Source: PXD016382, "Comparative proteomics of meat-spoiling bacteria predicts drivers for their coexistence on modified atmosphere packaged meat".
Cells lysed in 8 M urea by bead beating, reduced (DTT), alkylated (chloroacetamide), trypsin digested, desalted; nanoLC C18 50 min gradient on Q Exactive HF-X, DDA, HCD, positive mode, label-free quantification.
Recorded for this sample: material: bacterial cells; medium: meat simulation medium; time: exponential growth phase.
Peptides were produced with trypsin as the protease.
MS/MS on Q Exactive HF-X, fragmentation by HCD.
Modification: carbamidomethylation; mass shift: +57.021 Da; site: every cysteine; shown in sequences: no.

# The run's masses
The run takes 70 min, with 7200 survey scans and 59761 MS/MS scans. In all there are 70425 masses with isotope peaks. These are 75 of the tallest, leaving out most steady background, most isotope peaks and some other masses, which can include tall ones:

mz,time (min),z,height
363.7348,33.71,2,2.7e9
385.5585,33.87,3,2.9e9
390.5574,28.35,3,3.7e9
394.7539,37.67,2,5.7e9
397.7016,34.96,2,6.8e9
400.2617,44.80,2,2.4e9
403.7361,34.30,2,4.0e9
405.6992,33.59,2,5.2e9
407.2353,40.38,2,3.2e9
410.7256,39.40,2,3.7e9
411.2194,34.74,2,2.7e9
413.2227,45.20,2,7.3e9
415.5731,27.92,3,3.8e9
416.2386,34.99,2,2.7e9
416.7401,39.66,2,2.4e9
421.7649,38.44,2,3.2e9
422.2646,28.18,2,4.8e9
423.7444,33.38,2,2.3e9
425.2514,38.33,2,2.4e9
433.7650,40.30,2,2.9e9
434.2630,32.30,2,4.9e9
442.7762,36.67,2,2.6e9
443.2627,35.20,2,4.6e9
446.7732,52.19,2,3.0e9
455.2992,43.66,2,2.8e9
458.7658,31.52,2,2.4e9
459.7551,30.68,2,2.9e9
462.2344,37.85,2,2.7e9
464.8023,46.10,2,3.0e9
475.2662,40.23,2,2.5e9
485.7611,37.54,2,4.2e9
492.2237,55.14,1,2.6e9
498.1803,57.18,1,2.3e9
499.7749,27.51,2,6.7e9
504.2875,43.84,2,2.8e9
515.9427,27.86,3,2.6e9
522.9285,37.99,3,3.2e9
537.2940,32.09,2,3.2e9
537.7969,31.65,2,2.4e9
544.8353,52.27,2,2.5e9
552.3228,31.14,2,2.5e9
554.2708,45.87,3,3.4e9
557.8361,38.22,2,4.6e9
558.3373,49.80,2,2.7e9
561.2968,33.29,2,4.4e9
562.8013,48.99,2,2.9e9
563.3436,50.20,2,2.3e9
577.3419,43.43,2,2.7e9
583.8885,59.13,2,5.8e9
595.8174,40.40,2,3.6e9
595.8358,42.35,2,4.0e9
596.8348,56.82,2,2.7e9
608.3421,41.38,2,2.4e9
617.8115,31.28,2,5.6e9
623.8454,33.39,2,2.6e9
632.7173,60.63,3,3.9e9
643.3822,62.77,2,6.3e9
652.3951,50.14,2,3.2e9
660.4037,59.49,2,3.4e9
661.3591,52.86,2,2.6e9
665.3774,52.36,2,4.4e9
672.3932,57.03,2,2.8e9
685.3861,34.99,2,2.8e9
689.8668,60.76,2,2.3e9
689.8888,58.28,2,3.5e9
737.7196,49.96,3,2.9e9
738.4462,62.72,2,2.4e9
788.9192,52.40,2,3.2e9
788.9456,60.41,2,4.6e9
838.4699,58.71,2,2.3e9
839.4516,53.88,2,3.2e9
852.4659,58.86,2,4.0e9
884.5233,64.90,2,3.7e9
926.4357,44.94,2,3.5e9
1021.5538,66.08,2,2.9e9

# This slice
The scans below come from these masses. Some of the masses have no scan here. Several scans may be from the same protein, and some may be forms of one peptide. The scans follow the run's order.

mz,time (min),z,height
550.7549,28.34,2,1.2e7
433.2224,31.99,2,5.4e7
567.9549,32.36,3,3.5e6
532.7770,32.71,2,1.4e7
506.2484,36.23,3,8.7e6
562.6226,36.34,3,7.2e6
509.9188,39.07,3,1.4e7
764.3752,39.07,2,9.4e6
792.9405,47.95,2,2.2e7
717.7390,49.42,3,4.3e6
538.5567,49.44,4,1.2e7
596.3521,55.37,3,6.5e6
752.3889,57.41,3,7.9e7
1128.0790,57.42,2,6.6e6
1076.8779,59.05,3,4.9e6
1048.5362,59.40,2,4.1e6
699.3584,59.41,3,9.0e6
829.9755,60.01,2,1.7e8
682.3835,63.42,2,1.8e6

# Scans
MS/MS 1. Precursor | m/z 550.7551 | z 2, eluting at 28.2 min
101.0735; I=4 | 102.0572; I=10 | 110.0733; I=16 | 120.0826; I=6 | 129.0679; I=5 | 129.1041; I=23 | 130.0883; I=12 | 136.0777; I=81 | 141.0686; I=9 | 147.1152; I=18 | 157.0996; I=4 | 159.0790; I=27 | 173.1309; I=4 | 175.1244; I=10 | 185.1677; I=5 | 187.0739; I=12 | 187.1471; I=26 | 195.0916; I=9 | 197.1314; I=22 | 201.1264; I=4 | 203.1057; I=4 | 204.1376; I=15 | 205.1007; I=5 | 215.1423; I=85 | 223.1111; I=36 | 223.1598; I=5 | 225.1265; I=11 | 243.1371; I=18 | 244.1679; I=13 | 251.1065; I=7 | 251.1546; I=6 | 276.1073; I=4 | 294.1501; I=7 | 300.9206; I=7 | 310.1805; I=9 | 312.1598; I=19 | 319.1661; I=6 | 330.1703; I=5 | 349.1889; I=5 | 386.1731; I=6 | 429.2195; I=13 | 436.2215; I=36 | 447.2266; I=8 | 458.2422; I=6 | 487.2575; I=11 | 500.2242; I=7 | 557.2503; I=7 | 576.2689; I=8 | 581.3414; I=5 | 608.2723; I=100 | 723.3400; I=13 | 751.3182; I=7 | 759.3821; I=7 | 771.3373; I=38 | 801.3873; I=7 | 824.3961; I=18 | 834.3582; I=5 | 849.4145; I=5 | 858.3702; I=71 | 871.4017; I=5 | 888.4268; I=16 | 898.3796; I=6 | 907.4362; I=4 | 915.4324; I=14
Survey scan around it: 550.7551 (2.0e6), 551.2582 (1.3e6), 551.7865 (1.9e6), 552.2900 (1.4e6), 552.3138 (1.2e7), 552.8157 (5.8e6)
Sequence: ELSYGDSSSR
Certainty: secure
Labelled peaks: 608.2723 = y(6); 215.1423 = a(2); 136.0777 = Imm-Y; 858.3702 = y(8); 771.3373 = y(7); 223.1111 = int SY-CO; 436.2215 = y(4); 312.1598 = b(3)-H2O; 243.1371 = b(2); 225.1265 = b(2)-H2O; 102.0572 = a(1); 251.1065 = int SY; 386.1731 = y(7)^2; 349.1889 = y(3); 330.1703 = b(3); 201.1264 = int LS; 173.1309 = int LS-CO
Probable second peptide in the scan: AGM(ox)TFEQDGK/2 at m/z 550.25, with 129.0679 = b(2); 147.1152 = y(1); 204.1376 = y(2); 276.1073 = b(3); 319.1661 = y(3); 447.2266 = y(4); 576.2689 = y(5); 723.3400 = y(6)

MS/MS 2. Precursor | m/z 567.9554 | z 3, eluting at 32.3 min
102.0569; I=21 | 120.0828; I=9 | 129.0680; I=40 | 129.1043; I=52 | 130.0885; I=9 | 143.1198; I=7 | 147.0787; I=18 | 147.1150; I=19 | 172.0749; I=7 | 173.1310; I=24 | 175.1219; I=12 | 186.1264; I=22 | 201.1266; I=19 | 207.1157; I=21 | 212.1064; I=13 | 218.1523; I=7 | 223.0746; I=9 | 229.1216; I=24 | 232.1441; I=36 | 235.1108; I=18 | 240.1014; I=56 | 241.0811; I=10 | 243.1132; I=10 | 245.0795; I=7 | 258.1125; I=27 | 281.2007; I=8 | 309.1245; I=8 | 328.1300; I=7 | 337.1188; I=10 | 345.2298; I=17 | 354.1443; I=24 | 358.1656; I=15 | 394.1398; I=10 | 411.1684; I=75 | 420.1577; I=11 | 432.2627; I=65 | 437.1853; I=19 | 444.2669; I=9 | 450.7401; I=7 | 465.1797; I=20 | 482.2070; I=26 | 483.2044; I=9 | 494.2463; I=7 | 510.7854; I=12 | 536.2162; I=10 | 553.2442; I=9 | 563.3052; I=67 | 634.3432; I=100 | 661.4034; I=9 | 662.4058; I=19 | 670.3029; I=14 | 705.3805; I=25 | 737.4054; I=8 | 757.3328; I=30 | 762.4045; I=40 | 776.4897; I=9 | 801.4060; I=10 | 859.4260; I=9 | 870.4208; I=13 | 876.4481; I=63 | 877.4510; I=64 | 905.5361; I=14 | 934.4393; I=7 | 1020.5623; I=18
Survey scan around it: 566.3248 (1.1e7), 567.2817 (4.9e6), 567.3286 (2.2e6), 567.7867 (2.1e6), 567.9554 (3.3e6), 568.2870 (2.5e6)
Sequence: GKLSEGM(ox)ILSGEHDGR
Certainty: probable
Labelled peaks: 232.1441 = y(2); 757.3328 = y(7); 186.1264 = b(2); 102.0569 = Imm-E; 670.3029 = y(6); 870.4208 = y(8); 175.1219 = y(1); 281.2007 = b(3)-H2O
Probable second peptide in the scan: EQNGAAMSLGR/2 at m/z 567.28, with 258.1125 = b(2); 345.2298 = y(3); 432.2627 = y(4); 563.3052 = y(5); 634.3432 = y(6); 705.3805 = y(7); 762.4045 = y(8); 876.4481 = y(9)

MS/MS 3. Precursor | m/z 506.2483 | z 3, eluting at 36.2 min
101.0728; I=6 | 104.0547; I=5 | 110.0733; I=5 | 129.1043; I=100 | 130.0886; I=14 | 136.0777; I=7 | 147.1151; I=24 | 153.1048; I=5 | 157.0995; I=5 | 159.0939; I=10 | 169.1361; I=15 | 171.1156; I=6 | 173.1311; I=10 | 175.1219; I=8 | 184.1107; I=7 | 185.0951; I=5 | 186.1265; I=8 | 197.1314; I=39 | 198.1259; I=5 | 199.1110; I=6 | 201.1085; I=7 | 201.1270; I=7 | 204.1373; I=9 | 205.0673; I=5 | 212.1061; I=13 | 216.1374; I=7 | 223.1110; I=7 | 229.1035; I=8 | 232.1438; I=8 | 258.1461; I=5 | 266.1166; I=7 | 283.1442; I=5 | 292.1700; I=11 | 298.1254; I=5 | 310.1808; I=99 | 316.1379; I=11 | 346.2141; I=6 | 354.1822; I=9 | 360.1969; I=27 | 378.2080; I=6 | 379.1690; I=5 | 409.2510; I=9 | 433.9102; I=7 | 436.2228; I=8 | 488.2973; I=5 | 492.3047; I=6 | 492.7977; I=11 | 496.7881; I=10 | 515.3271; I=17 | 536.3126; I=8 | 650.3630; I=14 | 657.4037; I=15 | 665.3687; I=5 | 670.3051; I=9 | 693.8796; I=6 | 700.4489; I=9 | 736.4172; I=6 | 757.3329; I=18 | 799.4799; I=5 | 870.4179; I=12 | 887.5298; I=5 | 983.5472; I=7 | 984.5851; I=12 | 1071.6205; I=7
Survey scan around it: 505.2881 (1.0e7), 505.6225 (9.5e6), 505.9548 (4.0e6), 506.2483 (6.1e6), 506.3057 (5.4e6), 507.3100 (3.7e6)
Compared with scan 2, the neutral mass is about 185.12 Da lighter. Shared peaks include that scan's y(1), y(2), y(6), y(7) and y(8).
Sequence: LSEGM(ox)ILSGEHDGR
Certainty: probable
Labelled peaks: 757.3329 = y(7); 870.4179 = y(8); 173.1311 = a(2); 670.3051 = y(6); 175.1219 = y(1); 232.1438 = y(2); 201.1270 = b(2); 104.0547 = Imm-M; 379.1690 = y(7)^2; 110.0733 = Imm-H

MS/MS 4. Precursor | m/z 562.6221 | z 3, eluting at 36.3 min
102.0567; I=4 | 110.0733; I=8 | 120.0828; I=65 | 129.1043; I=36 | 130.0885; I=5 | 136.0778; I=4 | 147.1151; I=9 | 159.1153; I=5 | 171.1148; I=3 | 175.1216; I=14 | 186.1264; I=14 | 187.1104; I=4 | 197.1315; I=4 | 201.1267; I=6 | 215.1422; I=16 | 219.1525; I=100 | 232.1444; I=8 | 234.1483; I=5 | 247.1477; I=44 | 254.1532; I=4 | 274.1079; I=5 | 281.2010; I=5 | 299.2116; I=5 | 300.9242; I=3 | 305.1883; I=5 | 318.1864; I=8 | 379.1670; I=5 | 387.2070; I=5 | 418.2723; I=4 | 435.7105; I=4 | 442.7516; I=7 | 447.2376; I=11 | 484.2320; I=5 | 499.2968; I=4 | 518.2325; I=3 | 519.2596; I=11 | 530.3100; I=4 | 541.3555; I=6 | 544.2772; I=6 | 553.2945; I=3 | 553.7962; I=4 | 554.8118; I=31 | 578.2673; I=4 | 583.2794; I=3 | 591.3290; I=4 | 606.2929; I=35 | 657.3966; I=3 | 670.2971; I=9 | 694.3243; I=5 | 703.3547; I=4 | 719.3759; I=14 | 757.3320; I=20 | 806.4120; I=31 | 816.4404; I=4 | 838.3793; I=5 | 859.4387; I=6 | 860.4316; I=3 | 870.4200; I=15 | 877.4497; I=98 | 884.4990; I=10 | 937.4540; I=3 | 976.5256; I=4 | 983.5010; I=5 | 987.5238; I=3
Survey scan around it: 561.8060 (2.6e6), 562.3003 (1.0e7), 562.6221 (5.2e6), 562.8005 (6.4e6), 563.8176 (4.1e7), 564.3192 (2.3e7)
Against scan 2, the neutral mass is about 16.00 Da lighter. The peaks in common include that scan's b(2), y(1), y(2), y(6), y(7) and y(8).
Sequence: GKLSEGMILSGEHDGR
Certainty: secure
Labelled peaks: 806.4120 = y(15)-NH3^2; 757.3320 = y(7); 870.4200 = y(8); 186.1264 = b(2); 175.1216 = y(1); 670.2971 = y(6); 232.1444 = y(2); 110.0733 = Imm-H; 281.2010 = b(3)-H2O; 299.2116 = b(3); 983.5010 = y(9); 484.2320 = y(4); 379.1670 = y(7)^2; 694.3243 = y(13)^2; 703.3547 = b(7); 102.0567 = Imm-E; 435.7105 = y(8)^2; 816.4404 = b(8)
Probable second peptide in the scan: FVASLSSQER/2 at m/z 562.30, with 247.1477 = b(2); 318.1864 = b(3); 519.2596 = y(4); 606.2929 = y(5); 719.3759 = y(6); 877.4497 = y(8)

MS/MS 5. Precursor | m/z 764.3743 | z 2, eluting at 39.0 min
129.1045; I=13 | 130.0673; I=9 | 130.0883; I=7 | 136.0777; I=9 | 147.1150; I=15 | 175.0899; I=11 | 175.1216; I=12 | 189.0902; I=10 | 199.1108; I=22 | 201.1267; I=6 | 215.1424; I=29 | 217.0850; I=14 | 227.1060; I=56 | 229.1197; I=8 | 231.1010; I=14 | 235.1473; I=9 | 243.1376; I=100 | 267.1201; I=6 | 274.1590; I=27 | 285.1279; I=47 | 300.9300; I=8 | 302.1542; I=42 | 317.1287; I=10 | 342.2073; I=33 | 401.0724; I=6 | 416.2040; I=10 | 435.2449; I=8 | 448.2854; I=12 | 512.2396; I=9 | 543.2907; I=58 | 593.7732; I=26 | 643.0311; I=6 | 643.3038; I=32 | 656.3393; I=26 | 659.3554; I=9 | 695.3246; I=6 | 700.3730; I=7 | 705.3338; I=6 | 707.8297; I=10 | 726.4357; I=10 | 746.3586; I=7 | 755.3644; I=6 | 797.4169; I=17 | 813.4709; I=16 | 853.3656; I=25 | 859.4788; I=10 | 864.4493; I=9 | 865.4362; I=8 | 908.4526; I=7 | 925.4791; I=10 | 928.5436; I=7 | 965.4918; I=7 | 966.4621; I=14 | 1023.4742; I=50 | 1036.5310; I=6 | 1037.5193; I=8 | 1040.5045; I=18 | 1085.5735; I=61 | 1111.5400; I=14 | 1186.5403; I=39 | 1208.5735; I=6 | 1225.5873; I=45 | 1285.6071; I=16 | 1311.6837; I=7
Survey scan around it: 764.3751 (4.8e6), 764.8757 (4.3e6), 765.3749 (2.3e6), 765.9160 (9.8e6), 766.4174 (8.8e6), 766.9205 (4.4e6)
Sequence: LEVYGICEECKK
Certainty: secure
Labelled peaks: 243.1376 = b(2); 1023.4742 = y(8); 1186.5403 = y(9); 342.2073 = b(3); 643.3038 = y(10)^2; 215.1424 = a(2); 593.7732 = y(9)^2; 853.3656 = y(6); 1285.6071 = y(10); 147.1150 = y(1); 129.1045 = y(1)-H2O; 707.8297 = y(11)^2; 136.0777 = Imm-Y; 512.2396 = y(8)^2; 435.2449 = y(3); 130.0883 = y(1)-NH3; 755.3644 = prec-H2O^2

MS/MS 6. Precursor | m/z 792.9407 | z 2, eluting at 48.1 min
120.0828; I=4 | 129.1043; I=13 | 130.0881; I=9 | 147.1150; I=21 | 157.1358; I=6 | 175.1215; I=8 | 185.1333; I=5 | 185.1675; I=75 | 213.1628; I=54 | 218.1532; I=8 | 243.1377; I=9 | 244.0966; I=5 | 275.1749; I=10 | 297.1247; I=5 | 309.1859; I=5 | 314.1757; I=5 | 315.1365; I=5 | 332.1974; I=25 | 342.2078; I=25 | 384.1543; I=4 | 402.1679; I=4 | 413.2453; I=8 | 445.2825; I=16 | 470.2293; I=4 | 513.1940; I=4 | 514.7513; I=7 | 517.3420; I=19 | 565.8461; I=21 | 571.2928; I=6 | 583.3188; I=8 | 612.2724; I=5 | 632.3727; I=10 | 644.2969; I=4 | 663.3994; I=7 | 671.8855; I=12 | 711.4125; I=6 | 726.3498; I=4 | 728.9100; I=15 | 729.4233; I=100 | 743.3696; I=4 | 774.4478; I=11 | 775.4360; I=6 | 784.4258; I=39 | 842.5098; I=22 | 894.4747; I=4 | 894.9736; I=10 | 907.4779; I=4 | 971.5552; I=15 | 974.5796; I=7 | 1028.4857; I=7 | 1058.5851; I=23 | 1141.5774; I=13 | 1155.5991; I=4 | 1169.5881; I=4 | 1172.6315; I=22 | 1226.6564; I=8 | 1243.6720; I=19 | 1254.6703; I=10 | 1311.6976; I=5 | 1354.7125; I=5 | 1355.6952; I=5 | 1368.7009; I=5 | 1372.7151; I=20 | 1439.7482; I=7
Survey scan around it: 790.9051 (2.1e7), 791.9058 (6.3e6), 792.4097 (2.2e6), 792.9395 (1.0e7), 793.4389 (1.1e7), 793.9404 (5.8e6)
Sequence: VIEANSELPN(deam)GSLIK
Certainty: secure
Labelled peaks: 729.4233 = y(7); 185.1675 = a(2); 213.1628 = b(2); 784.4258 = prec-NH3^2; 342.2078 = b(3); 1058.5851 = y(10); 842.5098 = y(8); 1172.6315 = y(11); 147.1150 = y(1); 1372.7151 = y(13); 1243.6720 = y(12); 517.3420 = y(5); 971.5552 = y(9); 129.1043 = y(1)-H2O; 632.3727 = y(6); 130.0881 = y(1)-NH3; 243.1377 = int IE; 413.2453 = b(4); 583.3188 = int PN(deam)GSLI; 711.4125 = y(7)-H2O; 315.1365 = int EAN; 297.1247 = int EAN-H2O; 1354.7125 = y(13)-H2O; 314.1757 = int IEA; 1355.6952 = y(13)-NH3; 470.2293 = int PN(deam)GSL; 402.1679 = int EANS; 743.3696 = b(7); 1155.5991 = y(11)-NH3

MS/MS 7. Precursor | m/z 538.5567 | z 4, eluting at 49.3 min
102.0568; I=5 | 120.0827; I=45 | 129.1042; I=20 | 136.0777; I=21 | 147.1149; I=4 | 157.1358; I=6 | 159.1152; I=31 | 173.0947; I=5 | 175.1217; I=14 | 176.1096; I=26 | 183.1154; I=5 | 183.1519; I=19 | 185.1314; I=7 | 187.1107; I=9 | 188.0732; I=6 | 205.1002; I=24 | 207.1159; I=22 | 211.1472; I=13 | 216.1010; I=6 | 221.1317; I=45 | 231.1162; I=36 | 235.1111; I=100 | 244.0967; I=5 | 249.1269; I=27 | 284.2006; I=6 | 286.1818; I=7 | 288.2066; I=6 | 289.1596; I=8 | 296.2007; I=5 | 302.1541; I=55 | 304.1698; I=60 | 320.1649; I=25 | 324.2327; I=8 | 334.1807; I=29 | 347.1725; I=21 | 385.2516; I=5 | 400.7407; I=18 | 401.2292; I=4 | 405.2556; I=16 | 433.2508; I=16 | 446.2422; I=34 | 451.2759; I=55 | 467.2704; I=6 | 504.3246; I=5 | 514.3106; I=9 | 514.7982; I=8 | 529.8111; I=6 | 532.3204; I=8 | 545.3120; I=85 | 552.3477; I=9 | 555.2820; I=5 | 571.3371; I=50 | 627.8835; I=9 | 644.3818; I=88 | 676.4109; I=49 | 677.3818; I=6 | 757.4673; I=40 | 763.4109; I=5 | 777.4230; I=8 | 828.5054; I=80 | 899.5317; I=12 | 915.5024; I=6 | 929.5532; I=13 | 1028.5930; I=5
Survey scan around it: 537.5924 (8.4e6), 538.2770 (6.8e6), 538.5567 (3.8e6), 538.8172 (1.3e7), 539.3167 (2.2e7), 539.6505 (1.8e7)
Sequence: QVISGIAEYYKPEDLIGKK
Certainty: probable
Labelled peaks: 136.0777 = Imm-Y; 129.1042 = y(1)-H2O; 899.5317 = y(8); 514.3106 = y(9)^2; 777.4230 = y(13)^2; 677.3818 = y(11)^2; 467.2704 = b(5)-H2O; 102.0568 = Imm-E; 147.1149 = y(1)
Probable second peptide in the scan: FTALVVVGDR/2 at m/z 538.82, with 175.1217 = y(1); 249.1269 = b(2); 320.1649 = b(3); 347.1725 = y(3); 433.2508 = b(4); 446.2422 = y(4); 532.3204 = b(5); 545.3120 = y(5); 644.3818 = y(6); 757.4673 = y(7); 828.5054 = y(8); 929.5532 = y(9)

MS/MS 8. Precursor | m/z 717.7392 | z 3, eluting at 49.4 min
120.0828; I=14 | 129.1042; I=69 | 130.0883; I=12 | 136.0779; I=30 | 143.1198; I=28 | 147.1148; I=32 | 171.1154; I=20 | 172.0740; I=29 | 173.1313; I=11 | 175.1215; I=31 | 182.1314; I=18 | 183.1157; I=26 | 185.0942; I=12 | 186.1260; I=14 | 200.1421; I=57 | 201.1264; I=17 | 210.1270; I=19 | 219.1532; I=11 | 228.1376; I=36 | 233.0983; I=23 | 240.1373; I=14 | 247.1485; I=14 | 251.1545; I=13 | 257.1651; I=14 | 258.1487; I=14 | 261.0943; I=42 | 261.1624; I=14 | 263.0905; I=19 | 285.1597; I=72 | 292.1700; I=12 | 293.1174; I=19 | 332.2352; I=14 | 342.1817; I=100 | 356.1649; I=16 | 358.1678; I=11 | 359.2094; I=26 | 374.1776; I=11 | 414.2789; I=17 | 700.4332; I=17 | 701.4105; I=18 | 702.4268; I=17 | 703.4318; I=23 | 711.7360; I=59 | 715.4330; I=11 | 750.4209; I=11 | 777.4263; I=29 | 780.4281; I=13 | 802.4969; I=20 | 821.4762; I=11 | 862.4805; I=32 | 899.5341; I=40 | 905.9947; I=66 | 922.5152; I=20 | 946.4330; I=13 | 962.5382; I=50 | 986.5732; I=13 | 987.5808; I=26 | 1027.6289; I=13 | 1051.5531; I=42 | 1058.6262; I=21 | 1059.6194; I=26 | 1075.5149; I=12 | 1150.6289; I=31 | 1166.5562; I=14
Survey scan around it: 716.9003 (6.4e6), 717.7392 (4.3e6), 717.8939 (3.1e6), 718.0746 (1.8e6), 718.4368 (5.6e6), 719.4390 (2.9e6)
The same neutral mass as scan 7, at another charge and at about the same time. The peaks in common include scan 7's y(1), y(8) and y(13)^2.
Sequence: QVISGIAEYYKPEDLIGKK
Certainty: probable
Labelled peaks: 129.1042 = y(1)-H2O; 905.9947 = y(16)^2; 711.7360 = prec-H2O^3; 200.1421 = a(2); 962.5382 = y(17)^2; 899.5341 = y(8); 228.1376 = b(2); 147.1148 = y(1); 862.4805 = y(15)^2; 136.0779 = Imm-Y; 777.4263 = y(13)^2; 210.1270 = b(2)-H2O; 240.1373 = int ISG-H2O; 258.1487 = int ISG; 332.2352 = y(3); 1027.6289 = y(9); 130.0883 = y(1)-NH3; 358.1678 = int EDL
Probable second peptide in the scan: NGLVETATLNFQK/2 at m/z 717.89, with 172.0740 = b(2); 285.1597 = b(3); 750.4209 = y(6); 922.5152 = y(8); 1051.5531 = y(9); 1150.6289 = y(10)

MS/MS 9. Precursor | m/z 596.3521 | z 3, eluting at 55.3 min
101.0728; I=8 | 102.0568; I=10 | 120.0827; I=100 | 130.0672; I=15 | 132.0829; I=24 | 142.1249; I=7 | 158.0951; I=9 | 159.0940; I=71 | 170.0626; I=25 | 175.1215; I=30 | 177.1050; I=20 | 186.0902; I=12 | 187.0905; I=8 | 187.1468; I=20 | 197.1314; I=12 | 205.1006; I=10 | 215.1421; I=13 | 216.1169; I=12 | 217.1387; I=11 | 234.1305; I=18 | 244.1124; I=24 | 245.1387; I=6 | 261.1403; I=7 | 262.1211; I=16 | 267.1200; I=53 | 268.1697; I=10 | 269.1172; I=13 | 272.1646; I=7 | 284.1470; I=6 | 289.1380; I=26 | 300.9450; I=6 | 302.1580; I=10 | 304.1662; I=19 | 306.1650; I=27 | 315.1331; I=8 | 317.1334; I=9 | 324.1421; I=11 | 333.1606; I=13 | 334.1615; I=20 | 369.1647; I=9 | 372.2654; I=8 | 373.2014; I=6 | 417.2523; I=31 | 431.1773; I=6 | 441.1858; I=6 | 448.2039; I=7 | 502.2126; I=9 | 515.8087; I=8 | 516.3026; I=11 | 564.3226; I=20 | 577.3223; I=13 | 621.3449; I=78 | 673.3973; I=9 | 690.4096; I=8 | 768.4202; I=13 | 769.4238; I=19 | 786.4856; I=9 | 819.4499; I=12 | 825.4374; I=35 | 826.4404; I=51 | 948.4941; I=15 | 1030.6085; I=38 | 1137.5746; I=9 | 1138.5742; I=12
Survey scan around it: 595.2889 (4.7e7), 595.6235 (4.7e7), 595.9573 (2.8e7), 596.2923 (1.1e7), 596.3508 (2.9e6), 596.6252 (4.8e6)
Sequence: ITAVMLQPFLTEAPKK
Certainty: probable
Labelled peaks: 120.0827 = Imm-F; 1030.6085 = y(9); 187.1468 = a(2); 215.1421 = b(2); 197.1314 = b(2)-H2O; 268.1697 = b(3)-H2O; 102.0568 = Imm-E; 673.3973 = y(6); 786.4856 = y(7); 515.8087 = y(9)^2; 101.0728 = Imm-Q; 372.2654 = y(3)

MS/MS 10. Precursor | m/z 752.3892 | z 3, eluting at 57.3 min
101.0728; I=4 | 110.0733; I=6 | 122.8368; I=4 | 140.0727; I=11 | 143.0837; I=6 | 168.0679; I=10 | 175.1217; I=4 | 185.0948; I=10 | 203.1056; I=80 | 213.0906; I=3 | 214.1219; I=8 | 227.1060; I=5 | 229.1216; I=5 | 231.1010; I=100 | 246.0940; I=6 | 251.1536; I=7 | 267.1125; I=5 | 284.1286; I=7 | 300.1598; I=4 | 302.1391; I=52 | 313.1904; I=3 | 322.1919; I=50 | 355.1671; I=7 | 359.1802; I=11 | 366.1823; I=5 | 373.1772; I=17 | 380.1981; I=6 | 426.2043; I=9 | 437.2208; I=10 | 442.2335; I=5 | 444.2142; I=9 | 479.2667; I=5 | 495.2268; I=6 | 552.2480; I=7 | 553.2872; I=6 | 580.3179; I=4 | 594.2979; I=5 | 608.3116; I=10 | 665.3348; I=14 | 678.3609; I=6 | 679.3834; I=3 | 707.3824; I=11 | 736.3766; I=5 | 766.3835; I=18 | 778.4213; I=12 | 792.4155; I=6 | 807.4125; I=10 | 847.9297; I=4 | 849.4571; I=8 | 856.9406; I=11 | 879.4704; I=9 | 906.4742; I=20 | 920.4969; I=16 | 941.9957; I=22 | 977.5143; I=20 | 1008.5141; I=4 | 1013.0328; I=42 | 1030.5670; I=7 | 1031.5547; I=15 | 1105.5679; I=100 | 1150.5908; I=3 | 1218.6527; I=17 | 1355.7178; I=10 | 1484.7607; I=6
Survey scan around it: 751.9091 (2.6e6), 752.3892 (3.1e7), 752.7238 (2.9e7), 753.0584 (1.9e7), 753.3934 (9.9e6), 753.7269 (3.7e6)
Sequence: TEAAAVEVEHLPEITIDDFR
Certainty: secure
Labelled peaks: 1105.5679 = y(9); 231.1010 = b(2); 203.1056 = a(2); 302.1391 = b(3); 322.1919 = y(2); 1013.0328 = y(18)^2; 941.9957 = y(16)^2; 977.5143 = y(17)^2; 906.4742 = y(15)^2; 766.3835 = y(6); 373.1772 = b(4); 1218.6527 = y(10); 665.3348 = y(5); 856.9406 = y(14)^2; 1355.7178 = y(11); 437.2208 = y(3); 426.2043 = b(5)-H2O; 879.4704 = y(7); 444.2142 = b(5); 214.1219 = int AAA; 552.2480 = y(4); 251.1536 = int HL; 284.1286 = b(3)-H2O; 355.1671 = b(4)-H2O; 792.4155 = y(13)^2; 143.0837 = int AA; 110.0733 = Imm-H; 380.1981 = int EHL; 678.3609 = y(11)^2; 495.2268 = int EVEH; 1484.7607 = y(12); 553.2872 = y(9)^2; 229.1216 = int VE; 267.1125 = int EH; 227.1060 = int PE; 479.2667 = int VEHL; 366.1823 = int VEH; 847.9297 = y(14)-H2O^2; 175.1217 = y(1); 300.1598 = int AVE; 1008.5141 = y(8); 213.0906 = b(2)-H2O; 1150.5908 = b(11); 313.1904 = int AAAV

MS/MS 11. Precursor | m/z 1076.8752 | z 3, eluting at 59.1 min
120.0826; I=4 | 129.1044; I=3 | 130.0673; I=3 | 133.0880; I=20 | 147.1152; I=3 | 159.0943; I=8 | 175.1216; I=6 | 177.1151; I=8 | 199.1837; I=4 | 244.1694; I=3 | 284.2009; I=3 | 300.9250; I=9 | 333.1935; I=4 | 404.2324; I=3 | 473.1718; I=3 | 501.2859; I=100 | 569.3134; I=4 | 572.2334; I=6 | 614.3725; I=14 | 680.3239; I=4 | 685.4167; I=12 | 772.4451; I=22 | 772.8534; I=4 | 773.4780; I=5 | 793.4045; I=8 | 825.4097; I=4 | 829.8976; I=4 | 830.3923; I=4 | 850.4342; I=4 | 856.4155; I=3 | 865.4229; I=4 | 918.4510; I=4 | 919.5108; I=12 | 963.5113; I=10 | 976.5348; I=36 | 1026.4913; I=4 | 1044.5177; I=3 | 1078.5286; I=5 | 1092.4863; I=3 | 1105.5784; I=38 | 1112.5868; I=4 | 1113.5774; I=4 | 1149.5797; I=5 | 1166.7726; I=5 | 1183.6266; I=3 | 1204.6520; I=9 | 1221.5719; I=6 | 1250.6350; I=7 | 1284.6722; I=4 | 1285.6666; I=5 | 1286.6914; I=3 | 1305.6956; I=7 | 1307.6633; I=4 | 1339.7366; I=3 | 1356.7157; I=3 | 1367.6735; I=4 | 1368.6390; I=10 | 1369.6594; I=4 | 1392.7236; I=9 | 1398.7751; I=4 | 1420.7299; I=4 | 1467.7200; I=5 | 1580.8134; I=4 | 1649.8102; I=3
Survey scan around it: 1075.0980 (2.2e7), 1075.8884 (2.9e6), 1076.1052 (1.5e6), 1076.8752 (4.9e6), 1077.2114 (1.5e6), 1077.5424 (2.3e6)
Sequence: KM(ox)FEQLGLDATGLNDWSTVEGFSAIPAGTR selected as M+1
Certainty: secure
Labelled peaks: 501.2859 = y(5); 1105.5784 = y(11); 976.5348 = y(10); 772.4451 = y(8); 614.3725 = y(6); 685.4167 = y(7); 919.5108 = y(9); 963.5113 = b(8); 1392.7236 = y(14); 1204.6520 = y(12); 159.0943 = Imm-W; 793.4045 = b(6); 1305.6956 = y(13); 1250.6350 = b(11); 175.1216 = y(1); 1467.7200 = b(28)-H2O^2; 1149.5797 = b(10); 120.0826 = Imm-F; 333.1935 = y(3); 918.4510 = b(16)^2; 680.3239 = b(5); 850.4342 = b(7); 1420.7299 = b(13); 825.4097 = b(15)^2; 1649.8102 = b(15); 284.2009 = int LGL; 404.2324 = y(4)

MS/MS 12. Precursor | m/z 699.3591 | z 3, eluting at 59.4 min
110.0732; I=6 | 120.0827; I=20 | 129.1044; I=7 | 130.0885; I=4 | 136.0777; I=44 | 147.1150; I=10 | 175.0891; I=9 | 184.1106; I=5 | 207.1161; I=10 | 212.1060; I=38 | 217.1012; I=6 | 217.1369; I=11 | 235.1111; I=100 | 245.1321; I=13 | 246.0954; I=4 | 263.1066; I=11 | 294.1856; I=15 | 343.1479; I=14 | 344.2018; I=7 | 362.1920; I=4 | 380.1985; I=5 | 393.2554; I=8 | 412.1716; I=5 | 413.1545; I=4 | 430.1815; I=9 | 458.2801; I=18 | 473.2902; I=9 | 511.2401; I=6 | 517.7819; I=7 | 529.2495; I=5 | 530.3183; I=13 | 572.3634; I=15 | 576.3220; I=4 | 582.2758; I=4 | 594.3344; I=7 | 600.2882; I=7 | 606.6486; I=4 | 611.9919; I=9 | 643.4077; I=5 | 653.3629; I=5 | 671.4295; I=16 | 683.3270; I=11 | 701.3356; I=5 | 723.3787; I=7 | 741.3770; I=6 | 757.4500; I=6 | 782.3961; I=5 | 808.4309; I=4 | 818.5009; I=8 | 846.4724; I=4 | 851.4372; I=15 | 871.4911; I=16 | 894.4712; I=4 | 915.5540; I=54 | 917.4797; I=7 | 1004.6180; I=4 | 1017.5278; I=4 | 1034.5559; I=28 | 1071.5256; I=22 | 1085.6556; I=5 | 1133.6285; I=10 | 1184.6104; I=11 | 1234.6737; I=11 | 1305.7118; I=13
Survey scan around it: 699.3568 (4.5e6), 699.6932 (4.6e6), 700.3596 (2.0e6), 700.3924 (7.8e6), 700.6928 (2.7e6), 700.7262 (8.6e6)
Sequence: DFPNMSVATVYNNLHVFK
Certainty: secure
Labelled peaks: 235.1111 = a(2); 136.0777 = Imm-Y; 212.1060 = int PN; 1034.5559 = y(8); 120.0827 = Imm-F; 871.4911 = y(7); 294.1856 = y(2); 343.1479 = int PNM; 245.1321 = int FP; 530.3183 = y(4); 1305.7118 = y(11); 217.1369 = int FP-CO; 263.1066 = b(2); 1234.6737 = y(10); 1133.6285 = y(9); 147.1150 = y(1); 611.9919 = y(16)^3; 430.1815 = int PNMS; 393.2554 = y(3); 517.7819 = y(8)^2; 600.2882 = int PNMSVA; 917.4797 = y(16)^2; 129.1044 = y(1)-H2O; 757.4500 = y(6); 110.0732 = Imm-H; 529.2495 = int PNMSV; 184.1106 = int PN-CO; 653.3629 = y(11)^2; 643.4077 = y(5); 130.0885 = y(1)-NH3; 246.0954 = int NM; 1017.5278 = y(8)-NH3

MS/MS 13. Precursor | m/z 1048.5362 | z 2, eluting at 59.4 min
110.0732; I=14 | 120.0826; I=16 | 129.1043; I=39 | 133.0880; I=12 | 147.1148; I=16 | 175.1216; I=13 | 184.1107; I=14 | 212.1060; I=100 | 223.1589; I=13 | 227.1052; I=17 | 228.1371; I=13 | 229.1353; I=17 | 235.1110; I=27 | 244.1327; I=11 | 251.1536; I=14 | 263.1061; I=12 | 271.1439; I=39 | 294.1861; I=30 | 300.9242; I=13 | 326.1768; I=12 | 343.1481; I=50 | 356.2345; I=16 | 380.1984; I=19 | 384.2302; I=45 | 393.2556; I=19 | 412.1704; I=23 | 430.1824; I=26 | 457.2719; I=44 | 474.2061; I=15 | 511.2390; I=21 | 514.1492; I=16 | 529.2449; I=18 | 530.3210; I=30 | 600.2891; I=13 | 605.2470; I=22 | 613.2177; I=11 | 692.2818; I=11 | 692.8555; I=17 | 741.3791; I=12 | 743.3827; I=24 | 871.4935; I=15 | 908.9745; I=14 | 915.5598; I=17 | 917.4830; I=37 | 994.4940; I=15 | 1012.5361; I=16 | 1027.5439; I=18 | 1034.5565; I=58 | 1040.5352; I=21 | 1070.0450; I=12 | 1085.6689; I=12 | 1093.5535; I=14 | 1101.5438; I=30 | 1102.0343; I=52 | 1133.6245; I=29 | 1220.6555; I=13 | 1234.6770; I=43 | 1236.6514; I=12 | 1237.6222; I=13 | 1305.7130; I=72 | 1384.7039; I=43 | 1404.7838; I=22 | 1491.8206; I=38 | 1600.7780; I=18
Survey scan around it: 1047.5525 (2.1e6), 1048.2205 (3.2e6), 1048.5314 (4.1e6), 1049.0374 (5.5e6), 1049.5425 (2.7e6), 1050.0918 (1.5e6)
The same neutral mass as scan 12, in a different charge state and at about the same time. Shared peaks include scan 12's y(3), y(4), y(7), y(8), y(9), y(10), y(11) and y(16)^2.
Sequence: DFPNMSVATVYNNLHVFK
Certainty: secure
Labelled peaks: 1305.7130 = y(11); 1034.5565 = y(8); 343.1481 = int PNM; 1234.6770 = y(10); 129.1043 = y(1)-H2O; 1491.8206 = y(13); 917.4830 = y(16)^2; 530.3210 = y(4); 294.1861 = y(2); 1133.6245 = y(9); 235.1110 = a(2); 430.1824 = int PNMS; 1404.7838 = y(12); 605.2470 = b(5); 393.2556 = y(3); 147.1148 = y(1); 120.0826 = Imm-F; 871.4935 = y(7); 474.2061 = b(4); 110.0732 = Imm-H; 908.9745 = y(16)-NH3^2; 600.2891 = int PNMSVA; 263.1061 = b(2); 692.2818 = b(6)

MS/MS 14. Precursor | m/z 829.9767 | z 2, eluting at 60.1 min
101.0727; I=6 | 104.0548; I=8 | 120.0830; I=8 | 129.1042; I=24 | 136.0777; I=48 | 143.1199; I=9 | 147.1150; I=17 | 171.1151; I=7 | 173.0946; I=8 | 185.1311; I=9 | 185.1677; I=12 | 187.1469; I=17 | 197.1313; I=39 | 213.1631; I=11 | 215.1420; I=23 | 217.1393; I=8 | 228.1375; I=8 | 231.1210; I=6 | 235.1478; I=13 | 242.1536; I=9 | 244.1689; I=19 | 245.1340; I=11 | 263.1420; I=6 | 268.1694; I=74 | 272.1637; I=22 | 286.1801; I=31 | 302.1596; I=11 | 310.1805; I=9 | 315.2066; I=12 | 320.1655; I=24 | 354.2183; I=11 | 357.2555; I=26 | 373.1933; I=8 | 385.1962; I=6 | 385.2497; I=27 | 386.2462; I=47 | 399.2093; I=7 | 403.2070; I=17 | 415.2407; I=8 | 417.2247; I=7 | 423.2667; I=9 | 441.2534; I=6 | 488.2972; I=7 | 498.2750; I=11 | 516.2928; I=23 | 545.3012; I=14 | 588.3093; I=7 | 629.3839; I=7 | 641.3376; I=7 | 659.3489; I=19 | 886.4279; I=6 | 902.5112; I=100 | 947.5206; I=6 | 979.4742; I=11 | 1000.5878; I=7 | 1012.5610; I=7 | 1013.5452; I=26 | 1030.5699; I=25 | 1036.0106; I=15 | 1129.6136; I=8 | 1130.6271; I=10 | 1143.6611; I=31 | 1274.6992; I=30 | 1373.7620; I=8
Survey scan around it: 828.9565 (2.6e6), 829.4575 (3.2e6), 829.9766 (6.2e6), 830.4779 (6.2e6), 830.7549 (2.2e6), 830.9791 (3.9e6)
Against scan 9, the neutral mass is about 128.10 Da lighter. Recurring here: scan 9's b(2). Shifted by that mass: scan 9's y(3) to 244.1689 (y(2) here), y(6) to 545.3012 (y(5) here), y(9) to 902.5112 (y(8) here).
Sequence: ITAVMLQPFLTEAPK
Certainty: secure
Labelled peaks: 902.5112 = y(8); 268.1694 = b(3)-H2O; 197.1313 = b(2)-H2O; 286.1801 = b(3); 1143.6611 = y(10); 1274.6992 = y(11); 385.2497 = b(4); 1013.5452 = y(9)-NH3; 357.2555 = a(4); 1030.5699 = y(9); 129.1042 = y(1)-H2O; 516.2928 = b(5); 215.1420 = b(2); 272.1637 = int TAV; 244.1689 = y(2); 659.3489 = int PFLTEA; 187.1469 = a(2); 403.2070 = int TAVM; 147.1150 = y(1); 545.3012 = y(5); 315.2066 = y(3); 302.1596 = int AVM; 245.1340 = int ML; 242.1536 = int LQ; 143.1199 = int AV-CO; 415.2407 = int AVML; 1373.7620 = y(12); 173.0946 = int TA; 120.0830 = Imm-F; 217.1393 = int ML-CO; 373.1933 = int MLQ; 104.0548 = Imm-M; 588.3093 = int PFLTE; 488.2972 = a(5); 171.1151 = int AV; 1012.5610 = y(9)-H2O; 629.3839 = b(6); 101.0727 = Imm-Q; 231.1210 = int VM

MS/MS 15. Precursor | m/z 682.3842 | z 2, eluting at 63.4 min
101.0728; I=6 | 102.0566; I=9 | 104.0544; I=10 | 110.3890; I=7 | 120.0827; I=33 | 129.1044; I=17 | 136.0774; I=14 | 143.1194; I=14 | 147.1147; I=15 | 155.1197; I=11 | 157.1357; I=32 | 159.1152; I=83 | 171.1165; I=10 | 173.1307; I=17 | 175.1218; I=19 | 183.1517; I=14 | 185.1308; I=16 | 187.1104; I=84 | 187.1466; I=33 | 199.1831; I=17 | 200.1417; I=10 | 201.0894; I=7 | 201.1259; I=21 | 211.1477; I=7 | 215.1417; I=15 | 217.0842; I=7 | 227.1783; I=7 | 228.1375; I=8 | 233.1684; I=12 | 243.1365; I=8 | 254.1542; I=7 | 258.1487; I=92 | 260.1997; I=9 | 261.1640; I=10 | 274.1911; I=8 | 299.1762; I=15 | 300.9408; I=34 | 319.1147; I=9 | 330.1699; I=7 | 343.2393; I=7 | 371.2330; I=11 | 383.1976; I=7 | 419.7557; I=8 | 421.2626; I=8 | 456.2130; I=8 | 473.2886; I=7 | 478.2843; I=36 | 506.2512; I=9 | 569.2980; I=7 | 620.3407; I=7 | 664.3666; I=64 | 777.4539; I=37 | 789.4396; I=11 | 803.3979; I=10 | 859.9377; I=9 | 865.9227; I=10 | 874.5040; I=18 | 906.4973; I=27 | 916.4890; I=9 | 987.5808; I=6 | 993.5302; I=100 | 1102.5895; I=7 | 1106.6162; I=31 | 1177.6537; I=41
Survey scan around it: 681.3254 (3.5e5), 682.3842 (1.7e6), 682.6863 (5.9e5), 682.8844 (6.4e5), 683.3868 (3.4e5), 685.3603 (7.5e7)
Sequence: SVALSELWGFVR
Certainty: secure
Labelled peaks: 993.5302 = y(8); 258.1487 = b(3); 187.1104 = b(2); 159.1152 = a(2); 664.3666 = y(5); 1177.6537 = y(10); 777.4539 = y(6); 478.2843 = y(4); 120.0827 = Imm-F; 157.1357 = int AL-CO; 1106.6162 = y(9); 906.4973 = y(7); 201.1259 = int LS; 175.1218 = y(1); 173.1307 = int LS-CO; 185.1308 = int AL; 215.1417 = int EL-CO; 143.1194 = int VA-CO; 371.2330 = b(4); 171.1165 = int VA; 102.0566 = Imm-E; 243.1365 = int EL; 274.1911 = y(2); 421.2626 = y(3); 343.2393 = a(4); 217.0842 = int SE; 569.2980 = b(6)-H2O; 330.1699 = int LSE

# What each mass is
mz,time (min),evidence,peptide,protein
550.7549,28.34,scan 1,ELSYGDSSSR,perR
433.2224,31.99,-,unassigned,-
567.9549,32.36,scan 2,GKLSEGM(ox)ILSGEHDGR,metS
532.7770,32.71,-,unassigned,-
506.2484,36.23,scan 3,LSEGM(ox)ILSGEHDGR,metS
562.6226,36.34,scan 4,GKLSEGMILSGEHDGR,metS
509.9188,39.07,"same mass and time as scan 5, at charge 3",LEVYGICEECKK,perR
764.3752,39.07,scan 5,LEVYGICEECKK,perR
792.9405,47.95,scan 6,VIEANSELPN(deam)GSLIK,metS
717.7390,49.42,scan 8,QVISGIAEYYKPEDLIGKK,metS
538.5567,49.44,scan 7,QVISGIAEYYKPEDLIGKK,metS
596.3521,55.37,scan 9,ITAVMLQPFLTEAPKK,metS
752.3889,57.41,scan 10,TEAAAVEVEHLPEITIDDFR,metS
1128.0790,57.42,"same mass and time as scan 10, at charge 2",TEAAAVEVEHLPEITIDDFR,metS
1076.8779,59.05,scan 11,KM(ox)FEQLGLDATGLNDWSTVEGFSAIPAGTR selected as M+1,metS
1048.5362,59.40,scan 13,DFPNMSVATVYNNLHVFK,perR
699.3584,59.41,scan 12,DFPNMSVATVYNNLHVFK,perR
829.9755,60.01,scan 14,ITAVMLQPFLTEAPK,metS
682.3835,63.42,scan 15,SVALSELWGFVR,metS

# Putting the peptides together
- Scans 1, 5, 12 and 13: 3 peptides of Transcriptional regulator (Fur family) Peroxide operon regulator PerR (perR, A0A1D2LFS7). These scans cover residues 56-73, 80-89 and 136-147 of its 149 residues.
- Scans 2, 3, 4, 6, 7, 8, 9, 10, 11, 14 and 15: 9 peptides of Methionine--tRNA ligase (metS, A0A1D2KGM5). These scans cover residues 421-432, 469-513, 546-565, 600-618, 632-647 and 650-664 of its 664 residues.